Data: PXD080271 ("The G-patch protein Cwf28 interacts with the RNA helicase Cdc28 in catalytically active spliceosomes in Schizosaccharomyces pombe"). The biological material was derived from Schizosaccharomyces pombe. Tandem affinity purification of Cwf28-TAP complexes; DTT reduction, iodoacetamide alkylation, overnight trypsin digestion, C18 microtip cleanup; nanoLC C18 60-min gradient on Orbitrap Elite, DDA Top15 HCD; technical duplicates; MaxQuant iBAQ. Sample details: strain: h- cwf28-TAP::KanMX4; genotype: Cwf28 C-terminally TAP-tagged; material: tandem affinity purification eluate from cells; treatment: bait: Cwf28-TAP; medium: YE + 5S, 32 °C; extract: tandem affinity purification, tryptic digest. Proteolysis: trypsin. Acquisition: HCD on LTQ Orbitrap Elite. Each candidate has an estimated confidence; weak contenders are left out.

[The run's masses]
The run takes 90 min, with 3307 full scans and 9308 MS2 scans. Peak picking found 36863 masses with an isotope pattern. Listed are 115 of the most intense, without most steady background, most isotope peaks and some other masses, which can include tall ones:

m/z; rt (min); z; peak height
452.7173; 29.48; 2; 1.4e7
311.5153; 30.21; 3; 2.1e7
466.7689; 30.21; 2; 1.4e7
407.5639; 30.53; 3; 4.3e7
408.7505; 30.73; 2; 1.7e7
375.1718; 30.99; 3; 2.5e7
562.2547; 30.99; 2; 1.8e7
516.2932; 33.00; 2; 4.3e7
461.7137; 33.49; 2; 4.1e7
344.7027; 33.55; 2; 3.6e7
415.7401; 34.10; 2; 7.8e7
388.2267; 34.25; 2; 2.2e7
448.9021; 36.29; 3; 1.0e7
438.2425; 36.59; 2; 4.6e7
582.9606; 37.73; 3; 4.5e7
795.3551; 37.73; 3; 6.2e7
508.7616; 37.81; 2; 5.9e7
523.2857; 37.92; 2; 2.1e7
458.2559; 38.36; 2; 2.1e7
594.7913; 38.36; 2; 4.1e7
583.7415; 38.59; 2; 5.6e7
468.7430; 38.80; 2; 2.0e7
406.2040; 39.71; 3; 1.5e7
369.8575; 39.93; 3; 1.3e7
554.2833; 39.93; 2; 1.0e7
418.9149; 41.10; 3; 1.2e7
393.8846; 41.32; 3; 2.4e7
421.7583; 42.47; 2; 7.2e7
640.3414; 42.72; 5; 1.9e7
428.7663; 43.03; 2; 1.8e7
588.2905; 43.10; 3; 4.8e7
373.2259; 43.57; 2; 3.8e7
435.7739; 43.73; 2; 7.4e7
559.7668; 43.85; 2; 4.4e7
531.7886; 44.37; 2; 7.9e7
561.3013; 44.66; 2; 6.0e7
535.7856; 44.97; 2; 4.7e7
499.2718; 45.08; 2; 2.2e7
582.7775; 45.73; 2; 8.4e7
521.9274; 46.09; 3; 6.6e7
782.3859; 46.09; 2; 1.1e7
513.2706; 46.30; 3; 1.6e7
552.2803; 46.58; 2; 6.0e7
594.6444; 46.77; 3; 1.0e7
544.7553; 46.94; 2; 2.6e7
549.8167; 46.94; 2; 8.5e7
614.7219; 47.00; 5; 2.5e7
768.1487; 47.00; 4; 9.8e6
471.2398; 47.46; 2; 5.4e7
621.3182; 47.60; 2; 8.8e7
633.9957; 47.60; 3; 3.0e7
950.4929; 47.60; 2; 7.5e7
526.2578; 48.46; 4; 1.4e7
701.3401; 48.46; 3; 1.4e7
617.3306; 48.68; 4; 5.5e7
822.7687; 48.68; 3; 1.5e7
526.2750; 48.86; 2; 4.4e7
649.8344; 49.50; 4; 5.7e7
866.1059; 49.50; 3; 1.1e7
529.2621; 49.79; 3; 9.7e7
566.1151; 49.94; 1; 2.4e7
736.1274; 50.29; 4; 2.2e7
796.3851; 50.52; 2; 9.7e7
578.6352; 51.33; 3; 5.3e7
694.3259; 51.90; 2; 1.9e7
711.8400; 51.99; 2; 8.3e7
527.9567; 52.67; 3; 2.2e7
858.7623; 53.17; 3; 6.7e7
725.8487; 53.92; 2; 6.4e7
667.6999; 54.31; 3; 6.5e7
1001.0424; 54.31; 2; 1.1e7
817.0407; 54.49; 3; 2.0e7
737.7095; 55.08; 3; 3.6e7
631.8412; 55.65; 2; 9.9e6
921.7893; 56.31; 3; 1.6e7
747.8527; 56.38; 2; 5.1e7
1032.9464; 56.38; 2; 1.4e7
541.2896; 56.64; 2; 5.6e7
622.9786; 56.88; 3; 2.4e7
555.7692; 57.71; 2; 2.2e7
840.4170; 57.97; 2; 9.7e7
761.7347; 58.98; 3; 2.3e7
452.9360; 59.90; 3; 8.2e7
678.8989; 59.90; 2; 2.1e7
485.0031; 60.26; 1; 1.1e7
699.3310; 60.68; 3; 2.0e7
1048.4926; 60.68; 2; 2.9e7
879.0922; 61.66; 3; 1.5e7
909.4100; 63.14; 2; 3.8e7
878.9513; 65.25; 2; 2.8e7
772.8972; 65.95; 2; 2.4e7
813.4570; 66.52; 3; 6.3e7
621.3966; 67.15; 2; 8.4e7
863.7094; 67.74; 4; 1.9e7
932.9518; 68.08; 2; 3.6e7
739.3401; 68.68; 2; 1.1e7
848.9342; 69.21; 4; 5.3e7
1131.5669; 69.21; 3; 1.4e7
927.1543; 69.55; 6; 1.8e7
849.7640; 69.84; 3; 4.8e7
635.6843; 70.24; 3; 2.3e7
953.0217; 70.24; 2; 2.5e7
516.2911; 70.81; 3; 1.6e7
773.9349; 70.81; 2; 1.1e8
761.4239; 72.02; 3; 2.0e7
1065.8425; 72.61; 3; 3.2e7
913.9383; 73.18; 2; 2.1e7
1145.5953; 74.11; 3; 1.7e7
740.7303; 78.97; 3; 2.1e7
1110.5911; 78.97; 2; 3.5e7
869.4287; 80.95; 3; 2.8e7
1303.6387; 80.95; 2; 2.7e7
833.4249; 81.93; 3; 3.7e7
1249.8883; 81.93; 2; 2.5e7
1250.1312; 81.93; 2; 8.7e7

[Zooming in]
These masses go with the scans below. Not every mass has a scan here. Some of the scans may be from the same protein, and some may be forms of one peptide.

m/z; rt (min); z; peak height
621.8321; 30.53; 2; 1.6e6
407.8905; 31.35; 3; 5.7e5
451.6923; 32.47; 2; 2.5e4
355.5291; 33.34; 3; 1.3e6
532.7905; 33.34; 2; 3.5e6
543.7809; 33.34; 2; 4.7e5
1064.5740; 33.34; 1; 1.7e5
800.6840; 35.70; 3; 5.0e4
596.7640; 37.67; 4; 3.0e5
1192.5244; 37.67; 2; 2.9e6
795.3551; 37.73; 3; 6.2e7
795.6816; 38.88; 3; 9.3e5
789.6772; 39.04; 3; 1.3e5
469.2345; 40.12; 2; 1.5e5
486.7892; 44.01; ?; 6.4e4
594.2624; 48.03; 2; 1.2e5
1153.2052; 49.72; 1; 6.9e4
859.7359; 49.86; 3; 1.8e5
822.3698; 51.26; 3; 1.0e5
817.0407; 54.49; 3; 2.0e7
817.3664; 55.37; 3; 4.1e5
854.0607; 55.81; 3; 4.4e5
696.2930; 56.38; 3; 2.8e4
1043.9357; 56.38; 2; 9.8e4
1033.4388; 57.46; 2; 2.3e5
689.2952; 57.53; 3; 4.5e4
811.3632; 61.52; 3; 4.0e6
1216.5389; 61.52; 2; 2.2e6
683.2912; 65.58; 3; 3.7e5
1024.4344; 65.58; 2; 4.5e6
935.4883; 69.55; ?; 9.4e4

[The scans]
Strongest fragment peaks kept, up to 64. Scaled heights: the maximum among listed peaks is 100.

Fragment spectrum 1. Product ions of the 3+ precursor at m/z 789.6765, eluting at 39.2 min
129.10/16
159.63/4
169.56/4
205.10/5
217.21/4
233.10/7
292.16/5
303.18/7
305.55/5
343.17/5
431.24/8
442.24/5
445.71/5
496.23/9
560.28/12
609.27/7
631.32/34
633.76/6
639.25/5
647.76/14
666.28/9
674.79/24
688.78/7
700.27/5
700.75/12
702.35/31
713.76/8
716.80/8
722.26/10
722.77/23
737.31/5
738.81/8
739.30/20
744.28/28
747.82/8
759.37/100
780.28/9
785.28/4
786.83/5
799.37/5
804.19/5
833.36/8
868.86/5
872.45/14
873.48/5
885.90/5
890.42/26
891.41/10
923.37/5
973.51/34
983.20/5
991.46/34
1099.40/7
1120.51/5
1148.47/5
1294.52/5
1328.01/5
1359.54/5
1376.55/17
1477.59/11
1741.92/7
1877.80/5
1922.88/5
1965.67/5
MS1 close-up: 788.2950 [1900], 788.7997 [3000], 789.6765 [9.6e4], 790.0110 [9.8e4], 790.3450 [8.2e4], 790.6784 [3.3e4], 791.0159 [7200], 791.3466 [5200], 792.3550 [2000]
Fragment ions: none
Candidates: no peptide assigned

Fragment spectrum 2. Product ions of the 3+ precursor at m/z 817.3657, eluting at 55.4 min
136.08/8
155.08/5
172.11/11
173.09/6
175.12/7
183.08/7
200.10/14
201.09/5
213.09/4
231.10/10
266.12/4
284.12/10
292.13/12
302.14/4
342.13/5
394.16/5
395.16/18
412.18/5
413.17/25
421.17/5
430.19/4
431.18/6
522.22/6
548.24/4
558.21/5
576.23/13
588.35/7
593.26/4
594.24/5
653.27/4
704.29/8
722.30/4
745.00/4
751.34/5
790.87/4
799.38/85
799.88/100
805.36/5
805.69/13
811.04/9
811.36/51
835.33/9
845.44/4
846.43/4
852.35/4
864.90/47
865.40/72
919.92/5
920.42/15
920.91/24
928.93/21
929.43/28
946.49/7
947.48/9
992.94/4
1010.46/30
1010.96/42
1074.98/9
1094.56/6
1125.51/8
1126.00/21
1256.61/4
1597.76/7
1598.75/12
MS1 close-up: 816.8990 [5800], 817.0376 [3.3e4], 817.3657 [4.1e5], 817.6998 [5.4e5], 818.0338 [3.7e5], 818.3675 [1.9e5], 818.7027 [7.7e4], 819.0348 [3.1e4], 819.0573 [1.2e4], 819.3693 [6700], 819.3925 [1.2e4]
Fragment ions: y1 +R at 175.12; y5 at 588.35; y7 +EQ at 845.44; y8 +T at 946.49; y13 at 1597.76; y13^2 at 799.38; y14^2 +M at 864.90; y15^2 +Q at 928.93; y16^2 +Y at 1010.46; y17^2 +E at 1074.98; y18^2 +T at 1125.51; b2 +Q[Deamidated]A at 201.09; b3 +T at 302.14; b4 +E at 431.18; b5 +Y at 594.24; b6 +Q at 722.30; y13-NH3^2 at 790.87; y15-H2O^2 at 919.92; y15-NH3^2 at 920.42; b2-H2O at 183.08; b3-H2O at 284.12; b4-H2O at 413.17; b5-H2O at 576.23; b6-H2O at 704.29; b7-H2O at 835.33; a2 at 173.09; p-H2O^3 at 811.36; int(TE-H2O) at 213.09; int(TE) at 231.10; int(YQ) at 292.13; int(PED) at 342.13; int(TEY) at 394.16; int(EYQ) at 421.17; int(TEYQ) at 522.22; Y immonium at 136.08; y13^2 isotope at 799.88; y14^2 isotope at 865.40; y15-NH3^2 isotope at 920.91; y15^2 isotope at 929.43; y16^2 isotope at 1010.96; y13 isotope at 1598.75
Candidates:
* Q[Deamidated]ATEYQMPEDYFTEQGKLDR, probability 65%
* QATEYQMPEDYFTEQ[Deamidated]GKLDR, probability 30%
Positional isomers that this scan does not fully resolve.

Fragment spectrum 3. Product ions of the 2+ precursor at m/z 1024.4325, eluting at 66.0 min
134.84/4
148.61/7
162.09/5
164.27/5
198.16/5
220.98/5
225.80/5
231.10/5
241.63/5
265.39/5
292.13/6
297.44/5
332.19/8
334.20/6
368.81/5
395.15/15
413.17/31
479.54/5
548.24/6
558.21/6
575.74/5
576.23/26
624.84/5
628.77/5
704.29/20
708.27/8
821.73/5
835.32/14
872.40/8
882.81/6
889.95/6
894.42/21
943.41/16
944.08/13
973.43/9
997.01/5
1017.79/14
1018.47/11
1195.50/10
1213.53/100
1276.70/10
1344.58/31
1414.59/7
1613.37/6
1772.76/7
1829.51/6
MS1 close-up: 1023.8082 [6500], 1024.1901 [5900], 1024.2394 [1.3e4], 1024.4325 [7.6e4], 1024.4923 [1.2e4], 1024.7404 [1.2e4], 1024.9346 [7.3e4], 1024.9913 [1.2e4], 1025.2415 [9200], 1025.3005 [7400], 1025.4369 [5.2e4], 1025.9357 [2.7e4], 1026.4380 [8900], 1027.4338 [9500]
Fragment ions: y3 +QGK at 332.19; y7 at 872.40; y10 +PED at 1213.53; y11 +M at 1344.58; b4 at 413.17; b5 +Y at 576.23; b6 +Q at 704.29; b7 +M at 835.32; b4-H2O at 395.15; b5-H2O at 558.21; int(TE) at 231.10; int(YQ) at 292.13
Candidates:
* [Gln->pyro-Glu]-QATEYQMPEDYFTEQGK, probability 90%

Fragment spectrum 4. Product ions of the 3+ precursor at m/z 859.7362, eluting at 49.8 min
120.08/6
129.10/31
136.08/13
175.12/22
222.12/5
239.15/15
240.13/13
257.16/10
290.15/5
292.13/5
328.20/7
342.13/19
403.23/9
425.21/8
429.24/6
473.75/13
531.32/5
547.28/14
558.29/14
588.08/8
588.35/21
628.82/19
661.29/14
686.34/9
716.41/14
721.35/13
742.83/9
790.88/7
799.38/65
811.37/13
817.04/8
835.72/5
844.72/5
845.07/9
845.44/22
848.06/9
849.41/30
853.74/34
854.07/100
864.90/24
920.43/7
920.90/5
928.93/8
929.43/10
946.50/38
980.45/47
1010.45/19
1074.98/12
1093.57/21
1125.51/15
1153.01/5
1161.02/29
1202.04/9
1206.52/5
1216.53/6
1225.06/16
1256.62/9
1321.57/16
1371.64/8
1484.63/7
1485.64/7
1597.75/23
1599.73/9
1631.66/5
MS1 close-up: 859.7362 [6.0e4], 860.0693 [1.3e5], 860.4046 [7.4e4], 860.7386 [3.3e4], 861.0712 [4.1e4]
Fragment ions: y4 at 531.32; y15^2 at 928.93; y20^2 at 1225.06; y1-H2O at 129.10; y4-H2O^2 at 257.16; y15-NH3^2 at 920.43; p-H2O^3 at 853.74; p-NH3^3 at 854.07; F immonium at 120.08; Y immonium at 136.08; y15^2 isotope at 929.43
Candidates:
* QATEYQMPEDYFTEQGKLDRK, probability 60%

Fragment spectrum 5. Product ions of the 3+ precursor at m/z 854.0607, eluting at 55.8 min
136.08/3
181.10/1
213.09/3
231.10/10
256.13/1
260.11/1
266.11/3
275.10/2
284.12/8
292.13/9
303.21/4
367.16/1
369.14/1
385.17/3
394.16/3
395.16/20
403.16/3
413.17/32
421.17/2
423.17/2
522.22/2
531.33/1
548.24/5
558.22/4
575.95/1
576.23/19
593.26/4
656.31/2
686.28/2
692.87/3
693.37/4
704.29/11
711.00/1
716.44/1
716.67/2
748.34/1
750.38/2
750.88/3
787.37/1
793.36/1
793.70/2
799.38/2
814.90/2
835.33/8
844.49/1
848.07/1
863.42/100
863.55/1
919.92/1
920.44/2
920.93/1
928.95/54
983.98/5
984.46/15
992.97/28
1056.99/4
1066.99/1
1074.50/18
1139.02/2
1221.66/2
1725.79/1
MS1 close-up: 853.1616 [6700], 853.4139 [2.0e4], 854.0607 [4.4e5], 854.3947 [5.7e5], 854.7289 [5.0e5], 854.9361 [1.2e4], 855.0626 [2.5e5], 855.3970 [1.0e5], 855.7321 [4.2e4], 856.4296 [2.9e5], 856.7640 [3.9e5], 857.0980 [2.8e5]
Compared with scan 3, the neutral mass is about 512.31 Da heavier. The peaks in common include scan 3's b4, b5, b6 and b7.
Fragment ions: y2 +RK at 303.21; y4 +LD at 531.33; y6 +GK at 716.44; y10 at 1221.66; y11^2 +Y at 692.87; y12^2 +D at 750.38; y13^2 +E at 814.90; y14^2 +P at 863.42; y15^2 +M at 928.95; y16^2 +Q at 992.97; y17^2 +Y at 1074.50; y18^2 +E at 1139.02; y19^3 +T at 793.36; b3 +[Gln->pyro-Glu]-QAT at 284.12; b4 +E at 413.17; b5 +Y at 576.23; b6 +Q at 704.29; b7 +M at 835.33; y15-NH3^2 at 920.44; y16-H2O^2 at 983.98; y16-NH3^2 at 984.46; b3-H2O at 266.11; b4-H2O at 395.16; b5-H2O at 558.22; b6-H2O at 686.28; a3 at 256.13; a4 at 385.17; a5 at 548.24; int(TE-H2O) at 213.09; int(TE) at 231.10; int(QM) at 260.11; int(YQ) at 292.13; int(TEY) at 394.16; int(EYQ-H2O) at 403.16; int(EYQ) at 421.17; int(YQM) at 423.17; int(TEYQ) at 522.22; Y immonium at 136.08; y11^2 isotope at 693.37; y12^2 isotope at 750.88; y19^3 isotope at 793.70
Candidates:
* [Gln->pyro-Glu]-QATEYQMPEDYFTEQGKLDRK, probability 99%

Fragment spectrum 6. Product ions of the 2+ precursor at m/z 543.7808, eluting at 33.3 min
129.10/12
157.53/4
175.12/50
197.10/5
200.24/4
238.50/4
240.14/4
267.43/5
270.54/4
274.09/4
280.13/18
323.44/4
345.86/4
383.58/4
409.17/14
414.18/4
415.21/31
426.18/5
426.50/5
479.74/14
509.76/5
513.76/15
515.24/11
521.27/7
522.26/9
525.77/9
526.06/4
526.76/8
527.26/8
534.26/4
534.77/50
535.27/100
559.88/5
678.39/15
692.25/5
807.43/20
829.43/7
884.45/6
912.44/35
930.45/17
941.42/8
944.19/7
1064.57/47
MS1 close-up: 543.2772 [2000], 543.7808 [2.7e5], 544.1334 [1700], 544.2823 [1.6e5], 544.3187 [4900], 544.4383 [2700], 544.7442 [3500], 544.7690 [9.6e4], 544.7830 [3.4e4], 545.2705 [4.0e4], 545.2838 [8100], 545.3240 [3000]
Fragment ions: y1 +R at 175.12; y5 at 678.39; y6 +E at 807.43; y7^2 +E[Cation:Na] at 479.74; b2 +KE[Cation:Na] at 280.13; b3 +E at 409.17; b7 at 912.44; a7 at 884.45; p-H2O^2 at 534.77; p-NH3^2 at 535.27
Candidates:
* KEEVLYQR and a sodium ion in place of a proton (+21.982 Da), position not fixed by the fragments, probability 90%

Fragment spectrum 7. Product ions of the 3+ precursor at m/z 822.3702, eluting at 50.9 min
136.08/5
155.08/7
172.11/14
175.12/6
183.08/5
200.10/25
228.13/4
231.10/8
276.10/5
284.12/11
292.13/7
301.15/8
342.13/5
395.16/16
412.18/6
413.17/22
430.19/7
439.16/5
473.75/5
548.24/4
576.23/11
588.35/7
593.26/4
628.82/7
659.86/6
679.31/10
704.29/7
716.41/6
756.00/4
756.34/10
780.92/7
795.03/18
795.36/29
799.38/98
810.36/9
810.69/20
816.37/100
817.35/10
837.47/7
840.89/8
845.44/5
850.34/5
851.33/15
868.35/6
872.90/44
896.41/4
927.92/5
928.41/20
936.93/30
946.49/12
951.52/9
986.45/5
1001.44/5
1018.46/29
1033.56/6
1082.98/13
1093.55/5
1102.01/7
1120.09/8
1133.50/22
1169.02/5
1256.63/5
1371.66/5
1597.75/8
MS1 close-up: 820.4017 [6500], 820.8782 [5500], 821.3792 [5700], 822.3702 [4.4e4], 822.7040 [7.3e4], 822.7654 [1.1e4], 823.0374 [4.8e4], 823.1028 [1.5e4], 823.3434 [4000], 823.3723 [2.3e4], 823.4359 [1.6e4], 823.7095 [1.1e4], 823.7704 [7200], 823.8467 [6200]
Fragment ions: y1 +R at 175.12; y5 at 588.35; y6 +Q at 716.41; y7 +E at 845.44; y8 +T at 946.49; y8^2 at 473.75; y9 +F at 1093.55; y10 +Y at 1256.63; y10^2 at 628.82; y11 +D at 1371.66; y13 +PE at 1597.75; y13^2 at 799.38; y14^2 +M[Oxidation] at 872.90; y15^2 +Q at 936.93; y16^2 +Y at 1018.46; y17^2 +E at 1082.98; y18^2 +T at 1133.50; y18^3 at 756.00; y19^2 +A at 1169.02; b2 +QA at 200.10; b3 +T at 301.15; b4 +E at 430.19; b5 +Y at 593.26; b7 +QM[Oxidation] at 868.35; y14-CH4SO^2 at 840.89; y15-H2O^2 at 927.92; y15-NH3^2 at 928.41; y16-CH4SO^2 at 986.45; b2-NH3 at 183.08; b3-NH3 at 284.12; b4-H2O at 412.18; b4-NH3 at 413.17; b5-NH3 at 576.23; b6-NH3 at 704.29; b7-H2O at 850.34; b7-NH3 at 851.33; a2 at 172.11; p-H2O^3 at 816.37; int(TE) at 231.10; int(QM[Oxidation]) at 276.10; int(YQ) at 292.13; int(PED) at 342.13; int(YQM[Oxidation]) at 439.16; Y immonium at 136.08; y18^3 isotope at 756.34
Candidates:
* QATEYQM[Oxidation]PEDYFTEQGKLDR, probability 99%

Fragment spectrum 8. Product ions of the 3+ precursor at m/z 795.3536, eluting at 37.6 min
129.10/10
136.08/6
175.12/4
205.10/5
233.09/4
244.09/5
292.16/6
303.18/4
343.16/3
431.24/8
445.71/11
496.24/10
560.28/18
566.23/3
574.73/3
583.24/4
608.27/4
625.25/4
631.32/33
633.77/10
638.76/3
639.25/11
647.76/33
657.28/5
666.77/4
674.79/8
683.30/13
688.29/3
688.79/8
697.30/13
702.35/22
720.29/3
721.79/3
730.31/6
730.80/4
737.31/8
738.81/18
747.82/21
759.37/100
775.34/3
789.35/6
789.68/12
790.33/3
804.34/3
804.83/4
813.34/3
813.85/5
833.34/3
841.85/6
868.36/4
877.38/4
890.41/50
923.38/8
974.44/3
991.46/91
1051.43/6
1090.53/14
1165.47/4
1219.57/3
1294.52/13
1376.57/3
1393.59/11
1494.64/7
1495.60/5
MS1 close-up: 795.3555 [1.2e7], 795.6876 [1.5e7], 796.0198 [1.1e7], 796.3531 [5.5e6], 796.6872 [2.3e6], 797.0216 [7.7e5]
Fragment ions: y1 +R at 175.12; y2 +Q at 303.18; y3 +Q at 431.24; y4 +E at 560.28; y5 +A at 631.32; y6 +A at 702.35; y7 +G at 759.37; y8 +M at 890.41; y8^2 at 445.71; y9 +T at 991.46; y9^2 at 496.24; y10 +V at 1090.53; y11 +E at 1219.57; b2 +YK at 292.16; b5 +DSN at 608.27; b6 +E at 737.31; b8 +GE at 923.38; b9 +Q at 1051.43; b10 +N at 1165.47; b10^2 at 583.24; b11 +E at 1294.52; b11^2 at 647.76; b12 +V at 1393.59; b12^2 at 697.30; b13 +T at 1494.64; b13^2 at 747.82; b14^2 +M at 813.34; b15^2 +G at 841.85; b16^2 +A at 877.38; y9-NH3 at 974.44; b6-NH3 at 720.29; b10-NH3^2 at 574.73; b11-H2O^2 at 638.76; b11-NH3^2 at 639.25; b12-NH3 at 1376.57; b12-H2O^2 at 688.29; b12-NH3^2 at 688.79; b13-H2O^2 at 738.81; b14-H2O^2 at 804.34; b14-NH3^2 at 804.83; b15-NH3^2 at 833.34; b16-H2O^2 at 868.36; p-H2O^3 at 789.35; p-NH3^3 at 789.68; int(TM-CO) at 205.10; int(TM) at 233.09; int(NE) at 244.09; int(NEV) at 343.16; Y immonium at 136.08
Candidates:
* YKDSNEGEQNEVTMGAAEQQR, probability 98%

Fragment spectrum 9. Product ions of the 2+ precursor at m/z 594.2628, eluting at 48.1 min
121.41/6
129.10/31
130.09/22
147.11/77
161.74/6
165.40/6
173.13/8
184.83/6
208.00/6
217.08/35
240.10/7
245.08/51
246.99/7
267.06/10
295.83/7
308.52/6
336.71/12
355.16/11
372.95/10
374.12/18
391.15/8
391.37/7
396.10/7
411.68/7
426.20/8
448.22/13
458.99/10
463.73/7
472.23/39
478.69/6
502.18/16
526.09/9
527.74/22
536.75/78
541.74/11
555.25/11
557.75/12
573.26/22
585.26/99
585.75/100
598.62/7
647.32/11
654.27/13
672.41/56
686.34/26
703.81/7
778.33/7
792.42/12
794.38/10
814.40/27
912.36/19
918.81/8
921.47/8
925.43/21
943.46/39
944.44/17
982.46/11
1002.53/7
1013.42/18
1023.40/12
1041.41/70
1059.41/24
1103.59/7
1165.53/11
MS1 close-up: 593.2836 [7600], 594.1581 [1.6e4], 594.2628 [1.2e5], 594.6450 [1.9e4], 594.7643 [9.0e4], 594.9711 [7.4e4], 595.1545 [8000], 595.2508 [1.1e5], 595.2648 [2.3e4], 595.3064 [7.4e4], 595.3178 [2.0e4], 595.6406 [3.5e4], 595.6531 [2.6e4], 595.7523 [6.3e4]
Fragment ions: y1 +K at 147.11; y3 +GE[Cation:Na] at 355.16; y4 +A at 426.20; y5 +F at 573.26; y7 +QL at 814.40; y8 +E at 943.46; y8^2 at 472.23; y9^2 +E at 536.75; b2 +DE at 245.08; b3 +E at 374.12; b4 +Q at 502.18; b9 at 1041.41; y1-H2O at 129.10; y1-NH3 at 130.09; y5-H2O at 555.25; y8-H2O at 925.43; y9-H2O^2 at 527.74; b9-H2O at 1023.40; a2 at 217.08; a9 at 1013.42; p-H2O^2 at 585.26; p-NH3^2 at 585.75
Candidates:
* DEEQLFAGEK with a sodium ion in place of a proton (+21.982 Da) (unlocalised), probability 90%

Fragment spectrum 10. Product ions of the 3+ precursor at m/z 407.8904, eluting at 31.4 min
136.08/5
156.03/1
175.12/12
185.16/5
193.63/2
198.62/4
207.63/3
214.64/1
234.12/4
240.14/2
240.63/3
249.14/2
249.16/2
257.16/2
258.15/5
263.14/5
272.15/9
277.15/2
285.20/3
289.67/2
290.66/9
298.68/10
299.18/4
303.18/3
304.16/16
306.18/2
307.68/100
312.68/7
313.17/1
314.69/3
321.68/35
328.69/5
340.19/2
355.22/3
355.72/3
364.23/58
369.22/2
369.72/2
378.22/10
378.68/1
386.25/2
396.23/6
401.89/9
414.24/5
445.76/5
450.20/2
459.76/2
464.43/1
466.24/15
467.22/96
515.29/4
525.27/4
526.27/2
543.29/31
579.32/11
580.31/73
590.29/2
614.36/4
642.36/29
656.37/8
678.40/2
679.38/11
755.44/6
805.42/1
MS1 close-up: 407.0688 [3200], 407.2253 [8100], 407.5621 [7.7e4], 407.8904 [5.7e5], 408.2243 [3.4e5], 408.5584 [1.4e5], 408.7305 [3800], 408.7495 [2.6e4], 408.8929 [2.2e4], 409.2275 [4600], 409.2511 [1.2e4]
Fragment ions: y1 +R at 175.12; y2 +Q[Deamidated] at 304.16; y3 +Y at 467.22; y3^2 at 234.12; y4 +L at 580.31; y4^2 at 290.66; y5 +V at 679.38; y5^2 at 340.19; b2 +RK at 285.20; b3 +E at 414.24; b3^2 at 207.63; b4 +E at 543.29; b4^2 at 272.15; b5 +V at 642.36; b5^2 at 321.68; b6 +L at 755.44; b6^2 at 378.22; b7^2 +Y at 459.76; y3-NH3 at 450.20; b3-H2O at 396.23; b3-H2O^2 at 198.62; b4-H2O at 525.27; b4-H2O^2 at 263.14; b5-H2O^2 at 312.68; b5-NH3^2 at 313.17; b6-H2O^2 at 369.22; a3 at 386.25; a4 at 515.29; a5 at 614.36; p-H2O^3 at 401.89; int(LY-CO) at 249.16; int(LY) at 277.15; Y immonium at 136.08
Candidates:
* RKEEVLYQ[Deamidated]R, probability 99%

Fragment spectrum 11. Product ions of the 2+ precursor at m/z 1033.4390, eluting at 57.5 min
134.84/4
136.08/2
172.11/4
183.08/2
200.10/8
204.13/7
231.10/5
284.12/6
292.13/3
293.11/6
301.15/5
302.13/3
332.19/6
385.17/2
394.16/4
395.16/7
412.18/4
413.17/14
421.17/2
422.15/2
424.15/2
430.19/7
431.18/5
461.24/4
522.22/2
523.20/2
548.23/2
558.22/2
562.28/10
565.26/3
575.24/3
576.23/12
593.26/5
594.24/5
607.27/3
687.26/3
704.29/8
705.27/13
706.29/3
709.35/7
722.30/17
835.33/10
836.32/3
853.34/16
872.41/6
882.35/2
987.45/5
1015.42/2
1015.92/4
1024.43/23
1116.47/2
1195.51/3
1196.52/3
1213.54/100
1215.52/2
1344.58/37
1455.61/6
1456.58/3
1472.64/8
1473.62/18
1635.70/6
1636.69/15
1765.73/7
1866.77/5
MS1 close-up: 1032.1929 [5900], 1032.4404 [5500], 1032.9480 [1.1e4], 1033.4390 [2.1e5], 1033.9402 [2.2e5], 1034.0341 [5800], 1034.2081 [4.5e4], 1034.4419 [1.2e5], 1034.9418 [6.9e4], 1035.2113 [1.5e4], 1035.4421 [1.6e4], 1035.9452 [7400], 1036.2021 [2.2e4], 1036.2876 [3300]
Relative to scan 3, the neutral mass is about 18.01 Da heavier. The peaks in common include that scan's y3, y7, y10 and y11. Shifted by that mass: scan 3's b6 to 722.30, b7 to 853.34.
Fragment ions: y2 +GK at 204.13; y3 +Q at 332.19; y4 +E at 461.24; y5 +T at 562.28; y6 +F at 709.35; y7 +Y at 872.41; y8 +D at 987.45; y10 +PE at 1213.54; y10^2 at 607.27; y11 +M at 1344.58; y12 +Q[Deamidated] at 1473.62; y13 +Y at 1636.69; y14 +E at 1765.73; y15 +T at 1866.77; b2 +QA at 200.10; b3 +T at 301.15; b4 +E at 430.19; b5 +Y at 593.26; b6 +Q[Deamidated] at 722.30; b7 +M at 853.34; y12-H2O at 1455.61; y12-NH3 at 1456.58; b2-NH3 at 183.08; b3-NH3 at 284.12; b4-H2O at 412.18; b4-NH3 at 413.17; b5-H2O at 575.24; b5-NH3 at 576.23; b6-H2O at 704.29; b6-NH3 at 705.27; b7-H2O at 835.33; b7-NH3 at 836.32; a2 at 172.11; a5 at 565.26; p-H2O^2 at 1024.43; int(TE) at 231.10; int(EY) at 293.11; int(ATE) at 302.13; int(TEY) at 394.16; int(EYQ[Deamidated]) at 422.15; int(YQ[Deamidated]M) at 424.15; int(TEYQ[Deamidated]) at 523.20; Y immonium at 136.08
Candidates:
* QATEYQ[Deamidated]MPEDYFTEQGK, probability 99%

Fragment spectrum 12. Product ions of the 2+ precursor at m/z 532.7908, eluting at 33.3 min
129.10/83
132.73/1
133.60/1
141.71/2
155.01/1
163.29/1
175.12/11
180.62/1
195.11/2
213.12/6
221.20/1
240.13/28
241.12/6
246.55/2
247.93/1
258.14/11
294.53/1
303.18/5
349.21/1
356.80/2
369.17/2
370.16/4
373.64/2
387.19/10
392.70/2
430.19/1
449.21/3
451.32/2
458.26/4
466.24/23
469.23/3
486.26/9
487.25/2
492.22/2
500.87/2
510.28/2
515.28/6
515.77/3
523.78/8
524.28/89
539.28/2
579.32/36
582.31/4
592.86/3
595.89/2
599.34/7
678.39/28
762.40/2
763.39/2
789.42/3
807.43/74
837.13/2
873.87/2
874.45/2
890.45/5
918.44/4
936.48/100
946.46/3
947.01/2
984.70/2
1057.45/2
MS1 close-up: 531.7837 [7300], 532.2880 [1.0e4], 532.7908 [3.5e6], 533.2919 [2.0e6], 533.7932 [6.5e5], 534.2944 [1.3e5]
Relative to scan 6, the neutral mass is about 21.98 Da lighter. Shared peaks include scan 6's y1, y5 and y6. Shifted by that mass: scan 6's b2 to 258.14, b3 to 387.19.
Fragment ions: y1 +R at 175.12; y2 +Q at 303.18; y3 +Y at 466.24; y4 +L at 579.32; y5 +V at 678.39; y6 +E at 807.43; y7 +E at 936.48; b2 +KE at 258.14; b3 +E at 387.19; b4 +V at 486.26; b5 +L at 599.34; b6 +Y at 762.40; y3-NH3 at 449.21; y6-H2O at 789.42; b2-H2O at 240.13; b2-NH3 at 241.12; b3-NH3 at 370.16; b4-NH3 at 469.23; b5-NH3 at 582.31; a4 at 458.26; p-H2O^2 at 523.78; p-NH3^2 at 524.28
Candidates:
* KEEVLYQR, probability 99%

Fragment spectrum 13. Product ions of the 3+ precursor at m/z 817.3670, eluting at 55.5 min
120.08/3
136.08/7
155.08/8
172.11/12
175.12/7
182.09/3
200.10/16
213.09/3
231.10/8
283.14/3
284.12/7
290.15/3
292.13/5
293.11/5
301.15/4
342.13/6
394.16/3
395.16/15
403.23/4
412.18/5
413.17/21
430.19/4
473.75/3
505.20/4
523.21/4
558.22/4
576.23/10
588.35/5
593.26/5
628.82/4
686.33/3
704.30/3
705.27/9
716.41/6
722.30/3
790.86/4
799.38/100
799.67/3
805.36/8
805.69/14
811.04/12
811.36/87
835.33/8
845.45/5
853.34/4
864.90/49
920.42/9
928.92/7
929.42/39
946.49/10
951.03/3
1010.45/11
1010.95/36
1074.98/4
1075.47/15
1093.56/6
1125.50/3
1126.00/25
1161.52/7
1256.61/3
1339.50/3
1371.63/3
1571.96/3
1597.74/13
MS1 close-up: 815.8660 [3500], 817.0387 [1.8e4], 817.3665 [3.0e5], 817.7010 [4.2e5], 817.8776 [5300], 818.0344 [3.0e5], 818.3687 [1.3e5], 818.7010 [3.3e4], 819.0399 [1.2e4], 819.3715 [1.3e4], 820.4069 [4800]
Relative to scan 11, the neutral mass is about 384.22 Da heavier. Shared peaks include scan 11's b2, b3, b4, b5, b6 and b7. Moved by the same mass: scan 11's y2 to 588.35 (y5 here), y3 to 716.41 (y6 here), y4 to 845.45 (y7 here), y5 to 946.49 (y8 here), y6 to 1093.56 (y9 here).
Fragment ions: y1 +R at 175.12; y2 +D at 290.15; y3 +L at 403.23; y5 +GK at 588.35; y6 +Q at 716.41; y7 +E at 845.45; y8 +T at 946.49; y8^2 at 473.75; y9 +F at 1093.56; y10^2 +Y at 628.82; y11^2 +D at 686.33; y13 +PE at 1597.74; y13^2 at 799.38; y14^2 +M at 864.90; y15^2 +Q[Deamidated] at 929.42; y16^2 +Y at 1010.95; y17^2 +E at 1075.47; y18^2 +T at 1126.00; y19^2 +A at 1161.52; b2 +QA at 200.10; b3 +T at 301.15; b4 +E at 430.19; b5 +Y at 593.26; b6 +Q[Deamidated] at 722.30; b7 +M at 853.34; y13-NH3^2 at 790.86; y15-H2O^2 at 920.42; b2-H2O at 182.09; b3-H2O at 283.14; b3-NH3 at 284.12; b4-H2O at 412.18; b4-NH3 at 413.17; b5-NH3 at 576.23; b6-NH3 at 705.27; b7-H2O at 835.33; a2 at 172.11; p-H2O^3 at 811.36; int(TE-H2O) at 213.09; int(TE) at 231.10; int(EY) at 293.11; int(PED) at 342.13; int(TEY) at 394.16; int(PEDY) at 505.20; F immonium at 120.08; Y immonium at 136.08
Candidates:
* QATEYQ[Deamidated]MPEDYFTEQGKLDR, probability 99%

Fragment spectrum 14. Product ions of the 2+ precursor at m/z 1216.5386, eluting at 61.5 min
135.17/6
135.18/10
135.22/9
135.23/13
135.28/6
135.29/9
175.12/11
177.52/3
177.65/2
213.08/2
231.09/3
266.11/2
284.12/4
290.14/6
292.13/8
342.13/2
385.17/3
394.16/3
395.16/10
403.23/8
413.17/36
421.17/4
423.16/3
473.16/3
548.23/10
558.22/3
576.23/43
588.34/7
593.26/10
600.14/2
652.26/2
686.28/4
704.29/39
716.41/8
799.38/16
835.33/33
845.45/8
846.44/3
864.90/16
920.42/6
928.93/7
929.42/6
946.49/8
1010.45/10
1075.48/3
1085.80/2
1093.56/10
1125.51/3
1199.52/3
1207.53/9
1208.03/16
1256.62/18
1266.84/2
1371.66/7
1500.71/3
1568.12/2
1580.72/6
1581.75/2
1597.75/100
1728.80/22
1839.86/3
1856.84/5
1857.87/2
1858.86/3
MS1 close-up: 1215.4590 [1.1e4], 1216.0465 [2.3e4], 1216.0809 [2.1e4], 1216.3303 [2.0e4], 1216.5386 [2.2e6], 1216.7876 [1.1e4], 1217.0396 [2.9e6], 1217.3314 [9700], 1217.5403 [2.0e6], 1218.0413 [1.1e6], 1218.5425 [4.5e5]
Against scan 5, the neutral mass is about 128.10 Da lighter. Shared peaks include that scan's b4, b5, b6 and b7. Moved by the same mass, divided by the ion's charge: scan 5's y4 to 403.23 (y3 here), y6 to 588.34 (y5 here), y10 to 1093.56 (y9 here), y14^2 to 799.38 (y13^2 here), y15^2 to 864.90 (y14^2 here).
Fragment ions: y2 +DR at 290.14; y3 +L at 403.23; y5 +GK at 588.34; y6 +Q at 716.41; y7 +E at 845.45; y8 +T at 946.49; y9 +F at 1093.56; y10 +Y at 1256.62; y11 +D at 1371.66; y12 +E at 1500.71; y13 +P at 1597.75; y13^2 at 799.38; y14 +M at 1728.80; y14^2 at 864.90; y15 +Q at 1856.84; y15^2 at 928.93; y16^2 +Y at 1010.45; y18^2 +TE at 1125.51; b4 at 413.17; b5 +Y at 576.23; b6 +Q at 704.29; b7 +M at 835.33; y13-NH3 at 1580.72; y15-NH3^2 at 920.42; b3-H2O at 266.11; b4-H2O at 395.16; b5-H2O at 558.22; b6-H2O at 686.28; a5 at 548.23; p-H2O^2 at 1207.53; p-NH3^2 at 1208.03; int(YQ) at 292.13; int(PED) at 342.13; int(EYQ) at 421.17; int(PEDYF) at 652.26
Candidates:
* [Gln->pyro-Glu]-QATEYQMPEDYFTEQGKLDR, probability 99%

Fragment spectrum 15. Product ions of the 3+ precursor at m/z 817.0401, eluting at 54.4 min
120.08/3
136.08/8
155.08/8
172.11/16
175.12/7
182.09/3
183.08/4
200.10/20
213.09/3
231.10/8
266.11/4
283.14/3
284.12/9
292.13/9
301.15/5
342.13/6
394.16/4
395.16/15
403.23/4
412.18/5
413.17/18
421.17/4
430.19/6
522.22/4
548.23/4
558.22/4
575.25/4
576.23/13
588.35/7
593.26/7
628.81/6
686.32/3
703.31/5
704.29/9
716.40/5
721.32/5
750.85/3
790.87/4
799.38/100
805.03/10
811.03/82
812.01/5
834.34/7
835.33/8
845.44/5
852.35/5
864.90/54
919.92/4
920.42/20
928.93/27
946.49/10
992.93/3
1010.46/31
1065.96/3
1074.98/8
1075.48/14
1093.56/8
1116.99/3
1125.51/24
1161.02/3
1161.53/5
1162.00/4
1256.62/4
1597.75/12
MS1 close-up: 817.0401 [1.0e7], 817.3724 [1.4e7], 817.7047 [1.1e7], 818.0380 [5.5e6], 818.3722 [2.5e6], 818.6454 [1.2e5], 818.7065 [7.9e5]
Relative to scan 13, the neutral mass is about 0.98 Da lighter. Shared peaks include scan 13's y7, y8, y9, y10^2, y11^2, y13, y13^2 and y14^2. Moved by the same mass, divided by the ion's charge: scan 13's b6 to 721.32, b7 to 852.35, y15^2 to 928.93, y16^2 to 1010.46, y17^2 to 1074.98.
Fragment ions: y1 +R at 175.12; y3 +LD at 403.23; y5 +GK at 588.35; y6 +Q at 716.40; y7 +E at 845.44; y8 +T at 946.49; y9 +F at 1093.56; y10 +Y at 1256.62; y10^2 at 628.81; y11^2 +D at 686.32; y12^2 +E at 750.85; y13 +P at 1597.75; y13^2 at 799.38; y14^2 +M at 864.90; y15^2 +Q at 928.93; y16^2 +Y at 1010.46; y17^2 +E at 1074.98; y18^2 +T at 1125.51; y19^2 +A at 1161.02; b2 +QA at 200.10; b3 +T at 301.15; b4 +E at 430.19; b5 +Y at 593.26; b6 +Q at 721.32; b7 +M at 852.35; y13-NH3^2 at 790.87; y15-H2O^2 at 919.92; y15-NH3^2 at 920.42; y17-H2O^2 at 1065.96; y18-NH3^2 at 1116.99; b2-H2O at 182.09; b2-NH3 at 183.08; b3-H2O at 283.14; b3-NH3 at 284.12; b4-H2O at 412.18; b4-NH3 at 413.17; b5-H2O at 575.25; b5-NH3 at 576.23; b6-H2O at 703.31; b6-NH3 at 704.29; b7-H2O at 834.34; b7-NH3 at 835.33; a2 at 172.11; p-H2O^3 at 811.03; int(TE-H2O) at 213.09; int(TE) at 231.10; int(YQ) at 292.13; int(PED) at 342.13; int(TEY) at 394.16; int(EYQ) at 421.17; int(TEYQ) at 522.22; F immonium at 120.08; Y immonium at 136.08; y17^2 isotope at 1075.48; y19^2 isotope at 1161.53
Candidates:
* QATEYQMPEDYFTEQGKLDR, probability 99%

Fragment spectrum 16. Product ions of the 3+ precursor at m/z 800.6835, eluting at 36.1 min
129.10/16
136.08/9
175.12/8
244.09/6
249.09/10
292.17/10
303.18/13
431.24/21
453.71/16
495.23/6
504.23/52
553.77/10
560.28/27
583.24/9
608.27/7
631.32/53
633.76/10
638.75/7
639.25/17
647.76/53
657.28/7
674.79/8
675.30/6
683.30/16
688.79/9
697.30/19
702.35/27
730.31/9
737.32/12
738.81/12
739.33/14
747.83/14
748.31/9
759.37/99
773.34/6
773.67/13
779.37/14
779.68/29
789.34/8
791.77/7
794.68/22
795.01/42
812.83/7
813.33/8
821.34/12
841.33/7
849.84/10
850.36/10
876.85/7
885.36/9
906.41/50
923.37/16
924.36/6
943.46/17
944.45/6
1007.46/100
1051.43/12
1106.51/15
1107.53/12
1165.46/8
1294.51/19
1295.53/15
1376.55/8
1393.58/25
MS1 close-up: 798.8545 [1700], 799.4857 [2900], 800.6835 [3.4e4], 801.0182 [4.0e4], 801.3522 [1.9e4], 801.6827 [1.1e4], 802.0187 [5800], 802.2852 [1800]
Compared with scan 8, the neutral mass is about 15.99 Da heavier. Shared peaks include that scan's b13^2, y1, y2, y3, y4, y5, y6 and y7. Moved by the same mass, divided by the ion's charge: that scan's b14^2 to 821.34, b15^2 to 849.84, b16^2 to 885.36, y8 to 906.41, y8^2 to 453.71.
Fragment ions: y1 +R at 175.12; y2 +Q at 303.18; y3 +Q at 431.24; y4 +E at 560.28; y5 +A at 631.32; y6 +A at 702.35; y7 +G at 759.37; y8 +M[Oxidation] at 906.41; y8^2 at 453.71; y9 +T at 1007.46; y9^2 at 504.23; y10^2 +V at 553.77; y12^2 +NE at 675.30; b2 +YK at 292.17; b5 +DSN at 608.27; b6 +E at 737.32; b8 +GE at 923.37; b9 +Q at 1051.43; b10 +N at 1165.46; b10^2 at 583.24; b11 +E at 1294.51; b11^2 at 647.76; b12 +V at 1393.58; b12^2 at 697.30; b13^2 +T at 747.83; b14^2 +M[Oxidation] at 821.34; b15^2 +G at 849.84; b16^2 +A at 885.36; y9-CH4SO at 943.46; y9-H2O^2 at 495.23; b11-H2O^2 at 638.75; b11-NH3^2 at 639.25; b12-NH3 at 1376.55; b12-NH3^2 at 688.79; b13-H2O^2 at 738.81; b14-NH3^2 at 812.83; b15-NH3^2 at 841.33; b16-NH3^2 at 876.85; p-H2O^3 at 794.68; p-NH3^3 at 795.01; int(NE) at 244.09; int(TM[Oxidation]) at 249.09; Y immonium at 136.08; b14-NH3^2 isotope at 813.33
Candidates:
* YKDSNEGEQNEVTM[Oxidation]GAAEQQR, probability 99%

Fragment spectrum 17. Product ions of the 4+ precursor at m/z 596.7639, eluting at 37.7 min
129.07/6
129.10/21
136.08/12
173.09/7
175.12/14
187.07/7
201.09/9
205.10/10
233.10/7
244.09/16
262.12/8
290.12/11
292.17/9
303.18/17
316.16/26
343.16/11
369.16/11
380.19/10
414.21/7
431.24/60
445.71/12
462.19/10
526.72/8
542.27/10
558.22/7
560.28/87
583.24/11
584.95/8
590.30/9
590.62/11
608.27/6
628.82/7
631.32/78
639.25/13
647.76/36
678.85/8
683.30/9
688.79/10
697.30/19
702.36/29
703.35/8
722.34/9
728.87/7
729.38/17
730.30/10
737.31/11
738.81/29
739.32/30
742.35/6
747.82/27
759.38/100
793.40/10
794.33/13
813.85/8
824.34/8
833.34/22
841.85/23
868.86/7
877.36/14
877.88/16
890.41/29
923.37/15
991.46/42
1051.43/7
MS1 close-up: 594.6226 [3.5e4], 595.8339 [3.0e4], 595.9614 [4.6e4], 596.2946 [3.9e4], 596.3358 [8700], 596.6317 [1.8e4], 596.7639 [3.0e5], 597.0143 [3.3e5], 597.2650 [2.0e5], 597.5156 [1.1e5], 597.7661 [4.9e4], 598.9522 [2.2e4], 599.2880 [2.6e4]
The same neutral mass as scan 8, in a different charge state and at about the same time. The peaks in common include that scan's y3, y4, y5, y6, y7, y8, y8^2 and y9.
Fragment ions: y1 +R at 175.12; y2 +Q at 303.18; y3 +Q at 431.24; y4 +E at 560.28; y5 +A at 631.32; y5^2 at 316.16; y6 +A at 702.36; y7 +G at 759.38; y7^2 at 380.19; y8 +M at 890.41; y8^2 at 445.71; y9 +T at 991.46; b2 +YK at 292.17; b5 +DSN at 608.27; b6 +E at 737.31; b6^2 at 369.16; b7 +G at 794.33; b8 +E at 923.37; b8^2 at 462.19; b9 +Q at 1051.43; b10^2 +N at 583.24; b11^2 +E at 647.76; b12^2 +V at 697.30; b13^2 +T at 747.82; b15^2 +MG at 841.85; b16^2 +A at 877.36; y3-NH3 at 414.21; y4-H2O at 542.27; y6-NH3^2 at 343.16; y7-NH3 at 742.35; y13-H2O^2 at 722.34; b11-NH3^2 at 639.25; b12-NH3^2 at 688.79; b13-H2O^2 at 738.81; b15-NH3^2 at 833.34; b16-NH3^2 at 868.86; int(GA) at 129.07; int(AE-CO) at 173.09; int(EG) at 187.07; int(AE) at 201.09; int(TM-CO) at 205.10; int(TM) at 233.10; int(NE) at 244.09; int(TMG) at 290.12; Y immonium at 136.08; b13-H2O^2 isotope at 739.32
Candidates:
* YKDSNEGEQNEVTMGAAEQQR, probability 99%

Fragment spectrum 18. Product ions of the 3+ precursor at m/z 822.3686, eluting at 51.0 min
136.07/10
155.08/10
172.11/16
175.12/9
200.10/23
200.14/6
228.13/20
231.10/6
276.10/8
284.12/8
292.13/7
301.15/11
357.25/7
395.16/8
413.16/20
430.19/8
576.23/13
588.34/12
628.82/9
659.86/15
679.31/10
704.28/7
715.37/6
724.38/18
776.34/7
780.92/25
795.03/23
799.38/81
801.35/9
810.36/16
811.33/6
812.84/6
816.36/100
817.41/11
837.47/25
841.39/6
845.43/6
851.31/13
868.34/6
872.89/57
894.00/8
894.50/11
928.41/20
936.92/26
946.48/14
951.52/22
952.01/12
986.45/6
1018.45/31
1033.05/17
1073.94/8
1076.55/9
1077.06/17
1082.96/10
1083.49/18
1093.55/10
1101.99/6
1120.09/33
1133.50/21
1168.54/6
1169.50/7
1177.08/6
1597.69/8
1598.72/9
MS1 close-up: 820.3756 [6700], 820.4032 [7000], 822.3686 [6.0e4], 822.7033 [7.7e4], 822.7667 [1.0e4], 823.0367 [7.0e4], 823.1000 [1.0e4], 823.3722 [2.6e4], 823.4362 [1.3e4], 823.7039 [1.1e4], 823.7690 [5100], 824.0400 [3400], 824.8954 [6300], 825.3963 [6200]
The same precursor as scan 7 and at about the same time. Recurring here: scan 7's y9, y10^2, y13^2, y14^2, y15^2, y16^2, y17^2 and y18^2.
Fragment ions: y1 +R at 175.12; y5 at 588.34; y7 +EQ at 845.43; y8 +T at 946.48; y9 +F at 1093.55; y10^2 +Y at 628.82; y13^2 +PED at 799.38; y14^2 +M[Oxidation] at 872.89; y15^2 +Q at 936.92; y16^2 +Y at 1018.45; y17^2 +E at 1082.96; y18^2 +T at 1133.50; b2 +QA at 200.10; b3 +T at 301.15; b4 +E at 430.19; b7 +YQM[Oxidation] at 868.34; y9-NH3 at 1076.55; y15-NH3^2 at 928.41; y16-CH4SO^2 at 986.45; b3-NH3 at 284.12; b4-NH3 at 413.16; b5-NH3 at 576.23; b6-NH3 at 704.28; b7-NH3 at 851.31; a2 at 172.11; p-H2O^3 at 816.36; int(TE) at 231.10; int(QM[Oxidation]) at 276.10; int(YQ) at 292.13; Y immonium at 136.07
Candidates:
* QATEYQM[Oxidation]PEDYFTEQGKLDR, probability 99%

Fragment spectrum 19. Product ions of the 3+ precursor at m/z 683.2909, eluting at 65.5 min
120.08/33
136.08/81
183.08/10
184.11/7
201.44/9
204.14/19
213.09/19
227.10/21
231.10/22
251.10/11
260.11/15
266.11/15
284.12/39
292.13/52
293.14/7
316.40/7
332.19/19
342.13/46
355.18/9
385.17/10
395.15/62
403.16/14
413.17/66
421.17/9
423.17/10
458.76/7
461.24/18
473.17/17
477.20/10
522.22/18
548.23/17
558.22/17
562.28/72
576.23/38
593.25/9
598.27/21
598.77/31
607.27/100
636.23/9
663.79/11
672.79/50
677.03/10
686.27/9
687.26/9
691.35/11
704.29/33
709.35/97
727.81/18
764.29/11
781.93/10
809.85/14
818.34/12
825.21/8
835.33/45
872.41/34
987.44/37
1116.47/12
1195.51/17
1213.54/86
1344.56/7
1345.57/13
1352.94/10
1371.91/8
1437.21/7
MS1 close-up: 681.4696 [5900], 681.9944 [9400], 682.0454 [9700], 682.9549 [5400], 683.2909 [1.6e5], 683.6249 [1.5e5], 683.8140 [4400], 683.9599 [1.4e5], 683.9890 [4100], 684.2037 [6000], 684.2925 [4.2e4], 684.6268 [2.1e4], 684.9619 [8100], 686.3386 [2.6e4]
The same neutral mass as scan 3, in a different charge state and at about the same time. Recurring here: scan 3's b4, b5, b6, b7, y3, y7, y10 and y11.
Fragment ions: y2 +GK at 204.14; y3 +Q at 332.19; y4 +E at 461.24; y5 +T at 562.28; y6 +F at 709.35; y6^2 at 355.18; y7 +Y at 872.41; y8 +D at 987.44; y9 +E at 1116.47; y10 +P at 1213.54; y10^2 at 607.27; y11 +M at 1344.56; y11^2 at 672.79; y13^2 +YQ at 818.34; b2 +[Gln->pyro-Glu]-QA at 183.08; b3 +T at 284.12; b4 +E at 413.17; b5 +Y at 576.23; b6 +Q at 704.29; b7 +M at 835.33; y6-H2O at 691.35; y10-H2O at 1195.51; y10-H2O^2 at 598.27; y10-NH3^2 at 598.77; y11-H2O^2 at 663.79; y12-H2O^2 at 727.81; y13-NH3^2 at 809.85; b3-H2O at 266.11; b4-H2O at 395.15; b5-H2O at 558.22; b6-H2O at 686.27; b6-NH3 at 687.26; a4 at 385.17; a5 at 548.23; int(TE-H2O) at 213.09; int(PE) at 227.10; int(TE) at 231.10; int(QM) at 260.11; int(YQ) at 292.13; int(PED) at 342.13; int(EYQ-H2O) at 403.16; int(EYQ) at 421.17; int(YQM) at 423.17; int(MPED) at 473.17; int(TEYQ) at 522.22; F immonium at 120.08; Y immonium at 136.08
Candidates:
* [Gln->pyro-Glu]-QATEYQMPEDYFTEQGK, probability 99%

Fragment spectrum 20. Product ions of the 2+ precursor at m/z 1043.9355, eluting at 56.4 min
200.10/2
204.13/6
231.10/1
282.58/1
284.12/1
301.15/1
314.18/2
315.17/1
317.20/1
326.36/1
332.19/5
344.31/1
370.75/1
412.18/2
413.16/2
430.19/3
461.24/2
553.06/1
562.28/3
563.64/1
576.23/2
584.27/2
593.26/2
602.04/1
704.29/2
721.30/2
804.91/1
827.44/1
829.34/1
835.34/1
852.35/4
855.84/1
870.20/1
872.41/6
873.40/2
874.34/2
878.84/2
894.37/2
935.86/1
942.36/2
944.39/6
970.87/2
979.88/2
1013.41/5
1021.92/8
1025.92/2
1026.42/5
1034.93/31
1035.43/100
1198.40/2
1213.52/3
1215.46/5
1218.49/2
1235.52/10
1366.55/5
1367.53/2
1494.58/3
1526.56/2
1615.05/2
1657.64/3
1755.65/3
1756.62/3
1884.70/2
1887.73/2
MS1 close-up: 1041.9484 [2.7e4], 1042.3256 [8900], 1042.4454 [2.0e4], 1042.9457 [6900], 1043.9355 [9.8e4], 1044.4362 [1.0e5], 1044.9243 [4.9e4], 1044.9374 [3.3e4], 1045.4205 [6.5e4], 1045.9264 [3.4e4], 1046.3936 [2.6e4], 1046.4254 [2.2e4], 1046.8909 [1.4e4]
Relative to scan 11, the neutral mass is about 20.99 Da heavier. The peaks in common include scan 11's b3, b4, b5, y2, y3, y4, y5 and y7.
Fragment ions: y2 +GK at 204.13; y3 +Q at 332.19; y4 +E at 461.24; y5 +T at 562.28; y7 +YF at 872.41; y10 +PE[Cation:Na]D at 1235.52; y11 +M at 1366.55; y13^2 +YQ at 829.34; y15^2 +TE at 944.39; b2 +QA at 200.10; b3 +T at 301.15; b4 +E at 430.19; b5 +Y at 593.26; b6 +Q at 721.30; b7 +M at 852.35; b10 +PE[Cation:Na]D at 1215.46; b14 at 1755.65; y3-H2O at 314.18; y3-NH3 at 315.17; y10-NH3 at 1218.49; y15-NH3^2 at 935.86; b3-NH3 at 284.12; b4-H2O at 412.18; b4-NH3 at 413.16; b5-NH3 at 576.23; b6-NH3 at 704.29; b7-NH3 at 835.34; p-H2O^2 at 1034.93; p-NH3^2 at 1035.43; int(TE) at 231.10
Candidates:
* QATEYQMPEDYFTEQGK with a sodium ion in place of a proton (+21.982 Da) (unlocalised), probability 90%

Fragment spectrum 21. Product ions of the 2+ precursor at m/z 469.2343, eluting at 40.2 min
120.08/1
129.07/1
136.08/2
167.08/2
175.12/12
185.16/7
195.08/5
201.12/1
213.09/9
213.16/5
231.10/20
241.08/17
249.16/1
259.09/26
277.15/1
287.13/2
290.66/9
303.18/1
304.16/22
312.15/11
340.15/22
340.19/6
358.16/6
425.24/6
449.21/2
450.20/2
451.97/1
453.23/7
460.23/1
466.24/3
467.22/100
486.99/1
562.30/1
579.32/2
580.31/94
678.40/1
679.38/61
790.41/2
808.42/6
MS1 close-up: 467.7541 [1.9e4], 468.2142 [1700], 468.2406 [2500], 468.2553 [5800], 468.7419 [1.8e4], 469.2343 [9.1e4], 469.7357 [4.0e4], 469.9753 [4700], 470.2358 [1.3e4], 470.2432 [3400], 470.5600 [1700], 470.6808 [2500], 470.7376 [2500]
Against scan 10, this peptide measures about 284.20 Da lighter. The peaks in common include that scan's y1, y2, y3, y4, y4^2, y5 and y5^2. Shifted by that mass: scan 10's b4 to 259.09 (b2 here), b5 to 358.16 (b3 here).
Fragment ions: y1 +R at 175.12; y2 +Q[Deamidated] at 304.16; y3 +Y at 467.22; y4 +L at 580.31; y4^2 at 290.66; y5 +V at 679.38; y5^2 at 340.19; y6 +E at 808.42; b2 +EE at 259.09; b3 +V at 358.16; y2-NH3 at 287.13; y3-H2O at 449.21; y3-NH3 at 450.20; y4-H2O at 562.30; y6-H2O at 790.41; b2-H2O at 241.08; b3-H2O at 340.15; b4-H2O at 453.23; a2 at 231.10; p-H2O^2 at 460.23; int(VL-CO) at 185.16; int(VL) at 213.16; int(LY-CO) at 249.16; int(LY) at 277.15; Y immonium at 136.08
Candidates:
* EEVLYQ[Deamidated]R, probability 99%

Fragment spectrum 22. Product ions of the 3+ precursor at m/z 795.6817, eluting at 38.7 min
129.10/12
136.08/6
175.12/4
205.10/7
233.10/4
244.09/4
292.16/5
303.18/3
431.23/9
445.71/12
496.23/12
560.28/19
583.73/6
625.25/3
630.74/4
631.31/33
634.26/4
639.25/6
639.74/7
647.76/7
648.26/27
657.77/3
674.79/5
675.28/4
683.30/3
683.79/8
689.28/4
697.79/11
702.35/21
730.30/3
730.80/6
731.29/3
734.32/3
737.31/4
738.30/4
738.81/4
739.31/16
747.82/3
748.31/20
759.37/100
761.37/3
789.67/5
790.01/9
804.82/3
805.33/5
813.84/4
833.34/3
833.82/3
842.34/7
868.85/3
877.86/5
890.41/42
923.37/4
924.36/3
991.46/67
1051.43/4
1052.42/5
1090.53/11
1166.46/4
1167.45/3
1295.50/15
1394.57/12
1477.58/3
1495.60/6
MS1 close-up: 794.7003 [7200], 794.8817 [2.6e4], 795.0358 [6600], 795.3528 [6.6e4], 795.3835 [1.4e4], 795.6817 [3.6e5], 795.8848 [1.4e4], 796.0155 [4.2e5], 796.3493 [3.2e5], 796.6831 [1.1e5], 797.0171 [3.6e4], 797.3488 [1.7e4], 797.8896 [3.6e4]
Against scan 8, this peptide measures about 0.98 Da heavier. Recurring here: scan 8's y5, y6, y7, y8, y8^2, y9, y9^2 and y10. Moved by the same mass, divided by the ion's charge: scan 8's b9 to 1052.42, b10 to 1166.46, b10^2 to 583.73, b11 to 1295.50, b11^2 to 648.26.
Fragment ions: y1 +R at 175.12; y2 +Q at 303.18; y3 +Q at 431.23; y4 +E at 560.28; y5 +A at 631.31; y6 +A at 702.35; y7 +G at 759.37; y8 +M at 890.41; y8^2 at 445.71; y9 +T at 991.46; y9^2 at 496.23; y10 +V at 1090.53; b2 +YK at 292.16; b6 at 737.31; b8 +GE at 923.37; b9 +Q[Deamidated] at 1052.42; b10 +N at 1166.46; b10^2 at 583.73; b11 +E at 1295.50; b11^2 at 648.26; b12 +V at 1394.57; b12^2 at 697.79; b13^2 +T at 748.31; b14^2 +M at 813.84; b15^2 +G at 842.34; b16^2 +A at 877.86; b11-H2O^2 at 639.25; b11-NH3^2 at 639.74; b12-NH3^2 at 689.28; b13-H2O^2 at 739.31; b14-H2O^2 at 804.82; b14-NH3^2 at 805.33; b15-H2O^2 at 833.34; b16-H2O^2 at 868.85; p-H2O^3 at 789.67; int(TM-CO) at 205.10; int(TM) at 233.10; int(NE) at 244.09; Y immonium at 136.08; p-H2O^3 isotope at 790.01
Candidates:
* YKDSNEGEQ[Deamidated]NEVTMGAAEQQR, probability 60%
* YKDSN[Deamidated]EGEQNEVTMGAAEQQR, probability 20%
* YKDSNEGEQN[Deamidated]EVTMGAAEQQR, probability 15%
Positional isomers that this scan does not fully resolve.

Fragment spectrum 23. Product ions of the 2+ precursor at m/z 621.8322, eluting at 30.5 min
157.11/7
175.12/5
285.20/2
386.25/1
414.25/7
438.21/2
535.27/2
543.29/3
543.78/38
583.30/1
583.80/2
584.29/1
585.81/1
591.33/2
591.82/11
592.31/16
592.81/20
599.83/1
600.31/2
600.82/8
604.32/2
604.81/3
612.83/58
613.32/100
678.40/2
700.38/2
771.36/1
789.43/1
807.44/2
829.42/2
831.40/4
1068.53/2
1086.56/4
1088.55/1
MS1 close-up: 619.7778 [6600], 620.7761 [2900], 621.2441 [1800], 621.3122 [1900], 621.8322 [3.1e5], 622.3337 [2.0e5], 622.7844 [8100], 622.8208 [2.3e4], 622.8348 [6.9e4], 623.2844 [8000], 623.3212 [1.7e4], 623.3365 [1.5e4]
Relative to scan 10, the neutral mass is about 21.00 Da heavier. Recurring here: scan 10's b2, b3 and y1.
Fragment ions: y1 +R at 175.12; y5 at 678.40; y6 +E[Cation:Na] at 829.42; y8 +KE at 1086.56; y8^2 at 543.78; b2 +RK at 285.20; b3 +E at 414.25; y1-H2O at 157.11; y8-NH3^2 at 535.27; a3 at 386.25; p-H2O^2 at 612.83; p-NH3^2 at 613.32
Candidates:
* RKEEVLYQR with a sodium ion in place of a proton (+21.982 Da); the site is not settled, probability 90%

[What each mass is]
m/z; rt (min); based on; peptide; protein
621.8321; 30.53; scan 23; RKEEVLYQR, carrying a sodium ion in place of a proton (+21.982 Da) at an undetermined site; cdc28
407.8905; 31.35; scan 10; RKEEVLYQ[Deamidated]R; cdc28
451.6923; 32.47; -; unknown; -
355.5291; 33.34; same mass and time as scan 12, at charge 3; KEEVLYQR; cdc28
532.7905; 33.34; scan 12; KEEVLYQR; cdc28
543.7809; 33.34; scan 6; KEEVLYQR, carrying a sodium ion in place of a proton (+21.982 Da) at an undetermined site; cdc28
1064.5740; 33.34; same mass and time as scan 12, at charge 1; KEEVLYQR; cdc28
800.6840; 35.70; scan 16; YKDSNEGEQNEVTM[Oxidation]GAAEQQR; cdc28
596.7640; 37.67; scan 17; YKDSNEGEQNEVTMGAAEQQR; cdc28
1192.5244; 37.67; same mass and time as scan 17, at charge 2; YKDSNEGEQNEVTMGAAEQQR; cdc28
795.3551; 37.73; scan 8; YKDSNEGEQNEVTMGAAEQQR; cdc28
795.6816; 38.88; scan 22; YKDSNEGEQ[Deamidated]NEVTMGAAEQQR (site uncertain); cdc28
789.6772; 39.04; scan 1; unknown; -
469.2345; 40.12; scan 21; EEVLYQ[Deamidated]R; cdc28
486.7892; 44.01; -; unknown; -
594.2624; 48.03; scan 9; DEEQLFAGEK with a sodium ion in place of a proton (+21.982 Da) (unlocalised); cdc28
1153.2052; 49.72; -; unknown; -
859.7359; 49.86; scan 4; QATEYQMPEDYFTEQGKLDRK (uncertain); cdc28, if the peptide is right
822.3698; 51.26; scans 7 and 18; QATEYQM[Oxidation]PEDYFTEQGKLDR; cdc28
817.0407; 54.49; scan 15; QATEYQMPEDYFTEQGKLDR; cdc28
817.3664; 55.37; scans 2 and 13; QATEYQ[Deamidated]MPEDYFTEQGKLDR; cdc28
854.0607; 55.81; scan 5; [Gln->pyro-Glu]-QATEYQMPEDYFTEQGKLDRK; cdc28
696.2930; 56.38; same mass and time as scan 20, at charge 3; QATEYQMPEDYFTEQGK with a sodium ion in place of a proton (+21.982 Da) (unlocalised); cdc28
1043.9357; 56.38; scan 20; QATEYQMPEDYFTEQGK + a sodium ion in place of a proton (+21.982 Da) (site open); cdc28
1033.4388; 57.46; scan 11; QATEYQ[Deamidated]MPEDYFTEQGK; cdc28
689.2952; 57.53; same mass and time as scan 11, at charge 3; QATEYQ[Deamidated]MPEDYFTEQGK; cdc28
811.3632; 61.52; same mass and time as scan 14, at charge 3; [Gln->pyro-Glu]-QATEYQMPEDYFTEQGKLDR; cdc28
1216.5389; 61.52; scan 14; [Gln->pyro-Glu]-QATEYQMPEDYFTEQGKLDR; cdc28
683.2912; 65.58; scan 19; [Gln->pyro-Glu]-QATEYQMPEDYFTEQGK; cdc28
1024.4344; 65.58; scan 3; [Gln->pyro-Glu]-QATEYQMPEDYFTEQGK; cdc28
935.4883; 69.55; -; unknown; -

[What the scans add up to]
- Scans 2, 3, 5, 6, 7, 8, 9, 10, 11, 12, 13, 14, 15, 16, 17, 18, 19, 20, 21, 22 and 23: 8 peptides of Pre-mRNA-splicing factor ATP-dependent RNA helicase-like protein cdc28 (cdc28, Q10752). These scans cover residues 261-270 and 298-348 of its 1055 residues. Scan 4 may belong here too.